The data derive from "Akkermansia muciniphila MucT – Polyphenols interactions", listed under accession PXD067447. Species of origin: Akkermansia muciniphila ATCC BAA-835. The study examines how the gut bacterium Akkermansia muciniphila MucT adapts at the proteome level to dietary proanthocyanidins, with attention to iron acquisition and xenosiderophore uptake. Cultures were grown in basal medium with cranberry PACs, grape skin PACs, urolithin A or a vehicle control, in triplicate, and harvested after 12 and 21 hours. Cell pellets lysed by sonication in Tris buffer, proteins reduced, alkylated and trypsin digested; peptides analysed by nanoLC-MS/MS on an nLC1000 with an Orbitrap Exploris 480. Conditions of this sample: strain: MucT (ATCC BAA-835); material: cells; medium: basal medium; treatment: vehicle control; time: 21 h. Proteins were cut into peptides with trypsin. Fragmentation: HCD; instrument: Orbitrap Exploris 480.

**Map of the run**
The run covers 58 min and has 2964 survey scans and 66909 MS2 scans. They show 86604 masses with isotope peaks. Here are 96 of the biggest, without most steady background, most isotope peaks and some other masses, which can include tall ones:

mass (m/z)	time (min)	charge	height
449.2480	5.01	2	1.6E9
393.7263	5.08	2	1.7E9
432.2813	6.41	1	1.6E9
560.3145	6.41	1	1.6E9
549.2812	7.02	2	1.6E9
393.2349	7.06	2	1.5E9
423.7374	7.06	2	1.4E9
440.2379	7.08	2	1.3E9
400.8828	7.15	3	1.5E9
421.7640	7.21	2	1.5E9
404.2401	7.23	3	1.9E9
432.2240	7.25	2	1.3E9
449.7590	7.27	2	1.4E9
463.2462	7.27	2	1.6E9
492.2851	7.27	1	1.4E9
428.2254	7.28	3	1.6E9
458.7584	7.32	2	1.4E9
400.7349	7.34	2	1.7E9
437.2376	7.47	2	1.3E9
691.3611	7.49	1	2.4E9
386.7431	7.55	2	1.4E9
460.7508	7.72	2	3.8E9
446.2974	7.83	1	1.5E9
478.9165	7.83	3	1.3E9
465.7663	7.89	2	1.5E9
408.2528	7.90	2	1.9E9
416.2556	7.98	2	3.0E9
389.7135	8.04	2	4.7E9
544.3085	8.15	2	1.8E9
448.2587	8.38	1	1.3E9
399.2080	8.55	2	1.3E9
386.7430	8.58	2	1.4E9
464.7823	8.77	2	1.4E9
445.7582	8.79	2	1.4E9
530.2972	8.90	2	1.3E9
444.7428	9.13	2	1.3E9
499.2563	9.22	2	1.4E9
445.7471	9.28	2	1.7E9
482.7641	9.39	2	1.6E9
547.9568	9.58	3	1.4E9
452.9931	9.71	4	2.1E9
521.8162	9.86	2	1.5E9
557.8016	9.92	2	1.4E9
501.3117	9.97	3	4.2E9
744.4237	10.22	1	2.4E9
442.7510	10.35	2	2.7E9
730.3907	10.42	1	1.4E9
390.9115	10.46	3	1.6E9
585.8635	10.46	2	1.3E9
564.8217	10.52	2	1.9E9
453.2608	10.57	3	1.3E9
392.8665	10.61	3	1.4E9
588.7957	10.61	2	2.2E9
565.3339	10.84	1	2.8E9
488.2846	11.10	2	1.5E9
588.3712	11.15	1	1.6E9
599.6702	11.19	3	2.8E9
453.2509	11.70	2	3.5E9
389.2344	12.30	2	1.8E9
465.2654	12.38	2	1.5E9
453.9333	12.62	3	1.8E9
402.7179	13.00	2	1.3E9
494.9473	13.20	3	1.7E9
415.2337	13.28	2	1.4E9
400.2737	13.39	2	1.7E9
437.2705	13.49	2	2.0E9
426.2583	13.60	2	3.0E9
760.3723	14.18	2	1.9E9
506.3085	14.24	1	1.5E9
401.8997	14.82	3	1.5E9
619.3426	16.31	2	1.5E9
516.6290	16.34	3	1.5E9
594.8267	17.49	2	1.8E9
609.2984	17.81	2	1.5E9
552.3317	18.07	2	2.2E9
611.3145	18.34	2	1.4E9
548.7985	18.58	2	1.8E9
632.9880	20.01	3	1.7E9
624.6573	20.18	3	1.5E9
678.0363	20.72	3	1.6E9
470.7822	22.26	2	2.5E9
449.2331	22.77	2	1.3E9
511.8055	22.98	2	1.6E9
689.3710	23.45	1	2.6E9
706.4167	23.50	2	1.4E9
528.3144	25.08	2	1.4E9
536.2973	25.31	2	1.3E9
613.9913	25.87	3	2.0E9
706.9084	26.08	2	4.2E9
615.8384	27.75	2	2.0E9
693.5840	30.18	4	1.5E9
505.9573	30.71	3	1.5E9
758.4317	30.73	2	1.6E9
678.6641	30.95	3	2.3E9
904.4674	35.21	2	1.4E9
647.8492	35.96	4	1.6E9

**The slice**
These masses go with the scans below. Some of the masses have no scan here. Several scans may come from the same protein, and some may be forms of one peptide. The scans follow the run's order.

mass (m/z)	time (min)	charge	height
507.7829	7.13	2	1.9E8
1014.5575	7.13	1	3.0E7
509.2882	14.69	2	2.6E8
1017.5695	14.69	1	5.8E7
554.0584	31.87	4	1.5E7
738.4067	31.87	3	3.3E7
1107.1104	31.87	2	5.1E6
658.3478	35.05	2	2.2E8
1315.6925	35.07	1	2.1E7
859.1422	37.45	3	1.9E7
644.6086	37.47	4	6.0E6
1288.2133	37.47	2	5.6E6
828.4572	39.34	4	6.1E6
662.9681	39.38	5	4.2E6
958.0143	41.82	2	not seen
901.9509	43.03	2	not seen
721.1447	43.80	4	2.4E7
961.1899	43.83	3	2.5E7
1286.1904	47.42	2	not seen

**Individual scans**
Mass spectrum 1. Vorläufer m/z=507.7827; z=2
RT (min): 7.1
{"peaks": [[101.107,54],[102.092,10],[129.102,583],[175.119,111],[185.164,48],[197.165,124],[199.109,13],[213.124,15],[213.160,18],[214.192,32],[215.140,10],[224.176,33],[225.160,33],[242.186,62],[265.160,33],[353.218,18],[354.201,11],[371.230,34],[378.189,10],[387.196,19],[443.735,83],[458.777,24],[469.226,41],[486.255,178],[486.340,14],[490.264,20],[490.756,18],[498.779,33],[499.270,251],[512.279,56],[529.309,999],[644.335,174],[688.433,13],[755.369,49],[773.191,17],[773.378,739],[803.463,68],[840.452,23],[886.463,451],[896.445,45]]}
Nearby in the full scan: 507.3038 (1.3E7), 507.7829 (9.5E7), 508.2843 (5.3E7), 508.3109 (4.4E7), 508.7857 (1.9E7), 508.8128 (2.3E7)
Candidate peptides:
#1 KIEDPKER 99%
Fragment annotation: 101.11 a1, 175.12 y1, 214.19 a2, 224.18 b2-H2O, 225.16 b2-NH3, 242.19 b2, 265.16 y4 2+, 353.22 b3-H2O, 354.20 b3-NH3, 371.23 b3, 378.19 y6-H2O 2+, 387.20 y6 2+, 443.74 y7 2+, 469.23 b4-NH3, 486.26 b4, 498.78 p-H2O 2+, 499.27 p-NH3 2+, 512.28 y4-NH3, 529.31 y4, 644.34 y5, 755.37 y6-H2O, 773.38 y6, 840.45 b7, 886.46 y7

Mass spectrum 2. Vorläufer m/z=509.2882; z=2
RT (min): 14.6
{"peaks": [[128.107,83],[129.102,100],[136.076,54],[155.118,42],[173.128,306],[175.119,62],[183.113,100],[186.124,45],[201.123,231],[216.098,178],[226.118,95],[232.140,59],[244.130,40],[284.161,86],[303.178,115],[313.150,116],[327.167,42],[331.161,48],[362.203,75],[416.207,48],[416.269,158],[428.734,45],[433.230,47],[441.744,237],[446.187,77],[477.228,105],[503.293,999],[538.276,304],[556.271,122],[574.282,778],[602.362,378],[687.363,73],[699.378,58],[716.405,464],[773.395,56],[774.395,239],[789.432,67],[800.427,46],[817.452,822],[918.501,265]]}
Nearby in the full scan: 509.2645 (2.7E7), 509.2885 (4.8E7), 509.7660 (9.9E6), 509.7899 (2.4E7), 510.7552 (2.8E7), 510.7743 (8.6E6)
Candidate peptides:
#1 VTTNVSLAGR 99%
Fragment annotation: 173.13 a2, 175.12 y1, 183.11 b2-H2O, 201.12 b2, 216.10 int. TN, 232.14 y2, 284.16 b3-H2O, 303.18 y3, 503.29 y5, 602.36 y6, 699.38 y7-NH3, 716.41 y7, 800.43 y8-NH3, 817.45 y8, 918.50 y9

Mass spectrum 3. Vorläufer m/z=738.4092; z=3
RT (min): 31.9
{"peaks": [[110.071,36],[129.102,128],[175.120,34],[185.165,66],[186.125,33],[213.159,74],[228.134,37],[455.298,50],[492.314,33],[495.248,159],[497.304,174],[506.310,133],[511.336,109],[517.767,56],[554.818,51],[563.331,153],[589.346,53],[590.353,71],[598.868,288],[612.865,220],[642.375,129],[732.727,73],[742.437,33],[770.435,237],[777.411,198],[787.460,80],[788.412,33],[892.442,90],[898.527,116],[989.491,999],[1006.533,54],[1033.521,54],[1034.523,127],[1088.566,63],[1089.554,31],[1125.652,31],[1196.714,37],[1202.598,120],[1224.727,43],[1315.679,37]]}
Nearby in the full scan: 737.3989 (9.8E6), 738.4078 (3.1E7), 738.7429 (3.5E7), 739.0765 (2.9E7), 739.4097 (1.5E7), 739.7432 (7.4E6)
Candidate peptides:
#1 LRQIMQKLNVPDGMGIIMR 99%
Fragment annotation: 175.12 y1, 228.13 int. LN, 455.30 int. KLNV, 495.25 y9 2+, 497.30 b8-H2O 2+, 506.31 b8 2+, 511.34 b4, 554.82 b9-NH3 2+, 563.33 b9 2+, 589.35 y5, 612.87 b10 2+, 642.38 b5, 732.73 p-NH3 3+, 742.44 a6, 770.44 b6, 777.41 y7, 892.44 y8, 898.53 b7, 989.49 y9, 1088.57 y10, 1125.65 b9, 1202.60 y11, 1224.73 b10, 1315.68 y12

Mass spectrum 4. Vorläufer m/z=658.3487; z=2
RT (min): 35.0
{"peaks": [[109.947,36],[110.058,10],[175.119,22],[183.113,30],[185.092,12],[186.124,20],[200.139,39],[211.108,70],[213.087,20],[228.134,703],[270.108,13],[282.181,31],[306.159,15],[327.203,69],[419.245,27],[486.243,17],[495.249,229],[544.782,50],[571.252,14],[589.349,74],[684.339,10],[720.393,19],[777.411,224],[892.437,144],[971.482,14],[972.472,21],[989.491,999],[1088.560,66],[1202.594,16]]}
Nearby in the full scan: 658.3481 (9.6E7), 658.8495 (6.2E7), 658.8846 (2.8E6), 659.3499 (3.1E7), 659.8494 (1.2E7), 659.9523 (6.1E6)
Against scan 3, this peptide measures about 897.52 Da lighter. Recurring here: scan 3's y1, y5, y7, y8, y9, y9 2+, y10 and y11. Shifted by that mass: scan 3's b9 to 228.13 (b2 here), b10 to 327.20 (b3 here).
Candidate peptides:
#1 LNVPDGMGIIMR 99%
Fragment annotation: 175.12 y1, 185.09 int. PD-CO, 200.14 a2, 211.11 b2-NH3, 213.09 int. PD, 228.13 b2, 270.11 int. PDG, 306.16 y2, 327.20 b3, 419.25 y3, 486.24 y9-H2O 2+, 495.25 y9 2+, 544.78 y10 2+, 571.25 int. PDGMGI, 589.35 y5, 720.39 y6, 777.41 y7, 892.44 y8, 971.48 y9-H2O, 972.47 y9-NH3, 989.49 y9, 1088.56 y10, 1202.59 y11

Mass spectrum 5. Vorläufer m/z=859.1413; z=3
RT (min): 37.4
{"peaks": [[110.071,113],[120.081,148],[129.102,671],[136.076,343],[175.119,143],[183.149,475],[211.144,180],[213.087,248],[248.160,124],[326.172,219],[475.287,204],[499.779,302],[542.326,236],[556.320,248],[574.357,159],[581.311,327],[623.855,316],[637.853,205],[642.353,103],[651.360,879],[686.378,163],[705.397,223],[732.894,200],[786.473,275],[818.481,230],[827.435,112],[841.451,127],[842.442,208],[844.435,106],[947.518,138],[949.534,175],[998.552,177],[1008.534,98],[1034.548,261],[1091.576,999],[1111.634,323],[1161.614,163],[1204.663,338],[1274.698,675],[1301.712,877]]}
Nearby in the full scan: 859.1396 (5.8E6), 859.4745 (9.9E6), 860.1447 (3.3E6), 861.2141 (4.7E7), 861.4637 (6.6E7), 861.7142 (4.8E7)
Candidate peptides:
#1 KITSKDIPDIYPIGSEIMVQVTK 99%
Fragment annotation: 129.10 y1-H2O, 136.08 imm(Y), 183.15 int. IP-CO, 211.14 int. IP, 213.09 int. PD, 248.16 y2, 326.17 int. DIP, 475.29 y4, 499.78 b9 2+, 556.32 b10 2+, 574.36 y5, 637.85 b11 2+, 642.35 y12-H2O 2+, 651.36 y12 2+, 686.38 b12 2+, 705.40 y6, 732.89 y13 2+, 786.47 b7, 818.48 y7, 947.52 y8, 998.55 b9, 1034.55 y9, 1091.58 y10, 1111.63 b10, 1204.66 y11, 1274.70 b11, 1301.71 y12

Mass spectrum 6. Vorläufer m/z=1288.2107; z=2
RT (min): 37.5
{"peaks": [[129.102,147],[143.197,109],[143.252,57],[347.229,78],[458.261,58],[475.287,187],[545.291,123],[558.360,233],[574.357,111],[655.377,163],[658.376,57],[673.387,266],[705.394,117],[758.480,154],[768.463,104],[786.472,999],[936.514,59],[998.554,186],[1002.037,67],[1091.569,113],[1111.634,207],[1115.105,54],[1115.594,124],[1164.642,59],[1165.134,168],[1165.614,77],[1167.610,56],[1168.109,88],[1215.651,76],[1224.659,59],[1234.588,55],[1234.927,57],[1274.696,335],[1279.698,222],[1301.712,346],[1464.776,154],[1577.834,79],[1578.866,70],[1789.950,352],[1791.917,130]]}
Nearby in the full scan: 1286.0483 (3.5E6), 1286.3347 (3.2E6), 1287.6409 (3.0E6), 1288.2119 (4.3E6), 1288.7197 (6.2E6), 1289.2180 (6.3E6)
The same neutral mass as scan 5, at another charge and at about the same time. Recurring here: scan 5's b9, b10, b11, y4, y5, y6, y10 and y12.
Candidate peptides:
#1 KITSKDIPDIYPIGSEIMVQVTK 99%
Fragment annotation: 129.10 y1-H2O, 347.23 y3, 458.26 y4-NH3, 475.29 y4, 558.36 b5, 574.36 y5, 655.38 b6-H2O, 673.39 b6, 705.39 y6, 758.48 a7, 768.46 b7-H2O, 786.47 b7, 998.55 b9, 1091.57 y10, 1111.63 b10, 1115.11 b20 2+, 1164.64 b21 2+, 1167.61 y21 2+, 1168.11 y21 2+ M+1, 1215.65 y22-NH3 2+, 1274.70 b11, 1279.70 p-NH3 2+, 1301.71 y12, 1464.78 y13, 1789.95 y16

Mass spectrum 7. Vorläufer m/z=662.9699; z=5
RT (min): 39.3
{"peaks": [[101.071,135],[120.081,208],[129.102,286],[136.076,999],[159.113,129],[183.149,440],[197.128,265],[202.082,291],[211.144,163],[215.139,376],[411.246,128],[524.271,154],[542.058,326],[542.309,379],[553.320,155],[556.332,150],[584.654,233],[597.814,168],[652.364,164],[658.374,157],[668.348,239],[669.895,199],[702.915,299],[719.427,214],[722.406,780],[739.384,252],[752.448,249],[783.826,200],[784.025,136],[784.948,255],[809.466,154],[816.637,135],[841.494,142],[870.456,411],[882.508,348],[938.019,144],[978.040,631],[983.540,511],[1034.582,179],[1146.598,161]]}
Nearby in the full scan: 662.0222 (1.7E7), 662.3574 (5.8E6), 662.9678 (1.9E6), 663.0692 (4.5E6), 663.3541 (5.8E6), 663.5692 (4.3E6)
Candidate peptides:
#1 ITSKDIPDIYPIGSEIMVQVTKGPIGTKGPR 90%
Fragment annotation: 101.07 imm(Q), 136.08 imm(Y), 183.15 int. IP-CO, 197.13 b2-H2O, 211.14 int. IP, 215.14 b2, 556.33 y11 2+, 652.36 y19 3+, 658.37 b6, 669.90 y13 2+, 719.43 y14 2+, 722.41 y21 3+, 784.95 y15 2+, 841.49 y16 2+, 870.46 b8, 882.51 y9, 978.04 y19 2+, 983.54 b9, 1034.58 y20 2+, 1146.60 b10

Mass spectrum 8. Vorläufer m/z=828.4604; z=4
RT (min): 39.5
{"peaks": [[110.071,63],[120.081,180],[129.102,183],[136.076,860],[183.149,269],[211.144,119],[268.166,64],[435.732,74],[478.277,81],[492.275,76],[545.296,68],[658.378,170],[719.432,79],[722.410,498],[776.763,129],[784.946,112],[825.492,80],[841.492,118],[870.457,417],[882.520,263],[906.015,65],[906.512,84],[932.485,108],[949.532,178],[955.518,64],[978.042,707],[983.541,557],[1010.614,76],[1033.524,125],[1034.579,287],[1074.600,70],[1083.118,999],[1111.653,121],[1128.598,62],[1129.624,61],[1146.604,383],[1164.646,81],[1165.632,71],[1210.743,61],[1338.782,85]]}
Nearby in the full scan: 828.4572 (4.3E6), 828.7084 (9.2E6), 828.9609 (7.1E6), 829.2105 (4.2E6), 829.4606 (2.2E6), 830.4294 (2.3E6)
Same neutral mass as scan 7, in a different charge state and at about the same time. The peaks in common include scan 7's b10, y9, y14 2+, y15 2+, y16 2+, y19 2+, y20 2+ and y21 3+.
Candidate peptides:
#1 ITSKDIPDIYPIGSEIMVQVTKGPIGTKGPR 99%
Fragment annotation: 136.08 imm(Y), 183.15 int. IP-CO, 211.14 int. IP, 268.17 int. PIG, 435.73 b8 2+, 492.28 b9 2+, 545.30 b5, 658.38 b6, 719.43 y14 2+, 722.41 y21 3+, 776.76 y22 3+, 784.95 y15 2+, 825.49 y8, 841.49 y16 2+, 870.46 b8, 882.52 y9, 906.02 y17 2+, 906.51 y17 2+ M+1, 949.53 y18 2+, 978.04 y19 2+, 983.54 b9, 1010.61 y10, 1034.58 y20 2+, 1074.60 y21-NH3 2+, 1083.12 y21 2+, 1111.65 y11, 1128.60 b10-H2O, 1146.60 b10, 1164.65 y22 2+, 1210.74 y12, 1338.78 y13

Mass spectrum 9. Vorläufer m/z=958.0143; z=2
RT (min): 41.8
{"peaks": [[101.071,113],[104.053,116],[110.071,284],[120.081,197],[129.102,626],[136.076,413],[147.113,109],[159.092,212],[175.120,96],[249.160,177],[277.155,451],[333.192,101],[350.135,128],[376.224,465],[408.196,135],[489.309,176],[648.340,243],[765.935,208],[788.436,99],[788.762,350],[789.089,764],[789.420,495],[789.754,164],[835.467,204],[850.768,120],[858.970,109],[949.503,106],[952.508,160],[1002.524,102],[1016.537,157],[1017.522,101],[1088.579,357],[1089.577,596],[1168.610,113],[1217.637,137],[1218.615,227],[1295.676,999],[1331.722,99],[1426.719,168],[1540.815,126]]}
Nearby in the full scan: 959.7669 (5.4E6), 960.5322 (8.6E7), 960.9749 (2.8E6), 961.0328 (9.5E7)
Candidate peptides:
#1 YLVLMPFTDQFGISRK 90%
Fragment annotation: 101.07 imm(Q), 104.05 imm(M), 120.08 imm(F), 129.10 y1-H2O, 136.08 imm(Y), 147.11 y1, 249.16 a2, 277.16 b2, 376.22 b3, 489.31 b4, 648.34 y11 2+, 835.47 y7, 949.50 p-NH3 2+, 1295.68 y11, 1426.72 y12

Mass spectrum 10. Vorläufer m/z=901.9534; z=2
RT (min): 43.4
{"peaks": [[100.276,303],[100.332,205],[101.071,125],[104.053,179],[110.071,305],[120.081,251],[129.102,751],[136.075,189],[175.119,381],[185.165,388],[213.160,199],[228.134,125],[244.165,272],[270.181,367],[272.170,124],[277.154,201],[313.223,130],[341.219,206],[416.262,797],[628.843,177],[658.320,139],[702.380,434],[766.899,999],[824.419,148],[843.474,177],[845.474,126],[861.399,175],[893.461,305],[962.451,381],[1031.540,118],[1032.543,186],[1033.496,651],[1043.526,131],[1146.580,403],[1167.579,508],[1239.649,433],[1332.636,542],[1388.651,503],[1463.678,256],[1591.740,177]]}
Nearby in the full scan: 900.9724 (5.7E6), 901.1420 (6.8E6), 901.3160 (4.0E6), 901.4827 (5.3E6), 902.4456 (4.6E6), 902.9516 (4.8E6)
Candidate peptides:
#1 YLVLM[Oxidation]PFTDQFGISR 60%
#2 something else 40%
Fragment annotation: 101.07 imm(Q), 104.05 imm(M), 120.08 imm(F), 136.08 imm(Y), 175.12 y1, 277.15 b2, 893.46 p-NH3 2+, 1032.54 b9-CH4SO, 1167.58 y10

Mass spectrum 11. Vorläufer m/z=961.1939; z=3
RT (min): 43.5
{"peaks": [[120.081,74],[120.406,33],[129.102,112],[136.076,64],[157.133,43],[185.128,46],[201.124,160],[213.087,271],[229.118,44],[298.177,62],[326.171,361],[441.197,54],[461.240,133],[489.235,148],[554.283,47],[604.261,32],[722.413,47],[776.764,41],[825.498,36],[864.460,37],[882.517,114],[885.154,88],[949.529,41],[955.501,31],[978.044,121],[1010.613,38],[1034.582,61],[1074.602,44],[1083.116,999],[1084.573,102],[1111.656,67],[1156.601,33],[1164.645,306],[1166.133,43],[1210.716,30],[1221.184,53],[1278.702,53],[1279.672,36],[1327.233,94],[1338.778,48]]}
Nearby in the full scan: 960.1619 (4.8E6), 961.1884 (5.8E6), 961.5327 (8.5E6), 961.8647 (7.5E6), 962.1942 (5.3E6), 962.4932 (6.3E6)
Against scan 8, this peptide measures about 429.25 Da lighter. Recurring here: that scan's y11, y12, y13, y18 2+, y19 2+, y20 2+, y21 2+ and y22 2+. Shifted by that mass: that scan's b6 to 229.12 (b2 here), b8 to 441.20 (b4 here), b9 to 554.28 (b5 here).
Candidate peptides:
#1 DIPDIYPIGSEIMVQVTKGPIGTKGPR 99%
Fragment annotation: 136.08 imm(Y), 201.12 a2, 213.09 int. PD, 229.12 b2, 298.18 a3, 326.17 b3, 441.20 b4, 489.24 int. PDIY, 554.28 b5, 825.50 y8, 882.52 y9, 885.15 y25 3+, 949.53 y18 2+, 955.50 p-NH3 3+, 978.04 y19 2+, 1010.61 y10, 1034.58 y20 2+, 1074.60 y21-NH3 2+, 1083.12 y21 2+, 1111.66 y11, 1164.65 y22 2+, 1210.72 y12, 1221.18 y23 2+, 1278.70 y24 2+, 1327.23 y25 2+, 1338.78 y13

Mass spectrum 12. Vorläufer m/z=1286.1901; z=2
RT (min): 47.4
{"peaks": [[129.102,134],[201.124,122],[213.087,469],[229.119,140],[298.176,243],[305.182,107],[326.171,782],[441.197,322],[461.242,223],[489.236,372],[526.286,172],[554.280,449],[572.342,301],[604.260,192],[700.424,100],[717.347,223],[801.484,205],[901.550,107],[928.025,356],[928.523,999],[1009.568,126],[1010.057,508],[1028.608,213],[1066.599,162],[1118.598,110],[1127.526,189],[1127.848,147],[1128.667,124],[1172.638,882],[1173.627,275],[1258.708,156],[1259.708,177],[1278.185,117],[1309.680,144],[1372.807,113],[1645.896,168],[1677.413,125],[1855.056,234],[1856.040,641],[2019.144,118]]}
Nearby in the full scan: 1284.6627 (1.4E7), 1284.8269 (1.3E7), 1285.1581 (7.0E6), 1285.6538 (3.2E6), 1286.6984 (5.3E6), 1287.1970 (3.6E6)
Compared with scan 11, this peptide measures about 310.19 Da lighter. Shared peaks include scan 11's b2, b3, b4 and b5. Shifted by that mass, divided by the ion's charge: that scan's y10 to 700.42 (y7 here), y21 2+ to 928.03 (y18 2+ here), y22 2+ to 1009.57 (y19 2+ here).
Candidate peptides:
#1 DIPDIYPIGSEIMVQVTKGPIGTK 90%
Fragment annotation: 129.10 y1-H2O, 201.12 a2, 229.12 b2, 298.18 a3, 305.18 y3, 326.17 b3, 441.20 b4, 489.24 int. PDIY, 526.29 a5, 554.28 b5, 572.34 y6, 700.42 y7, 717.35 b6, 801.48 y8, 928.03 y18 2+, 1009.57 y19 2+, 1028.61 y10, 1258.71 y12, 1259.71 y12 M+1, 1855.06 y18

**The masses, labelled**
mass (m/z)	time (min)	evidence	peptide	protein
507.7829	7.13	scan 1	KIEDPKER	Ribonuclease G (A0A2N8I1Y1)
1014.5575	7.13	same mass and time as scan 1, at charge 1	KIEDPKER	Ribonuclease G (A0A2N8I1Y1)
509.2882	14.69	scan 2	VTTNVSLAGR	Ribonuclease G (A0A2N8I1Y1)
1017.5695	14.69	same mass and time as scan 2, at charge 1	VTTNVSLAGR	Ribonuclease G (A0A2N8I1Y1)
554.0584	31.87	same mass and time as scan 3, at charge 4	LRQIMQKLNVPDGMGIIMR	Ribonuclease G (A0A2N8I1Y1)
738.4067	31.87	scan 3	LRQIMQKLNVPDGMGIIMR	Ribonuclease G (A0A2N8I1Y1)
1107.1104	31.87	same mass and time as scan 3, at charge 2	LRQIMQKLNVPDGMGIIMR	Ribonuclease G (A0A2N8I1Y1)
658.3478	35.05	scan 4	LNVPDGMGIIMR	Ribonuclease G (A0A2N8I1Y1)
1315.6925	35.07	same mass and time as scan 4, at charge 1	LNVPDGMGIIMR	Ribonuclease G (A0A2N8I1Y1)
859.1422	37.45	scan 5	KITSKDIPDIYPIGSEIMVQVTK	Ribonuclease G (A0A2N8I1Y1)
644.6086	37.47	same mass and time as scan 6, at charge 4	KITSKDIPDIYPIGSEIMVQVTK	Ribonuclease G (A0A2N8I1Y1)
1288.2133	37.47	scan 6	KITSKDIPDIYPIGSEIMVQVTK	Ribonuclease G (A0A2N8I1Y1)
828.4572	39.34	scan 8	ITSKDIPDIYPIGSEIMVQVTKGPIGTKGPR	Ribonuclease G (A0A2N8I1Y1)
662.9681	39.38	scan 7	ITSKDIPDIYPIGSEIMVQVTKGPIGTKGPR	Ribonuclease G (A0A2N8I1Y1)
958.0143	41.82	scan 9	YLVLMPFTDQFGISRK	Ribonuclease G (A0A2N8I1Y1)
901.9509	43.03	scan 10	YLVLM[Oxidation]PFTDQFGISR (uncertain)	Ribonuclease G (A0A2N8I1Y1), if the peptide is right
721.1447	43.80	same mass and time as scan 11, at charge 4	DIPDIYPIGSEIMVQVTKGPIGTKGPR	Ribonuclease G (A0A2N8I1Y1)
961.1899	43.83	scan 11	DIPDIYPIGSEIMVQVTKGPIGTKGPR	Ribonuclease G (A0A2N8I1Y1)
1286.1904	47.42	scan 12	DIPDIYPIGSEIMVQVTKGPIGTK	Ribonuclease G (A0A2N8I1Y1)

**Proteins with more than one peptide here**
- Scans 1, 2, 3, 4, 5, 6, 7, 8, 9, 11 and 12: 9 peptides of Ribonuclease G (CXT95_07450, A0A2N8I1Y1). These scans cover residues 114-178 and 181-199 of its 531 residues. Scan 10 may belong here too.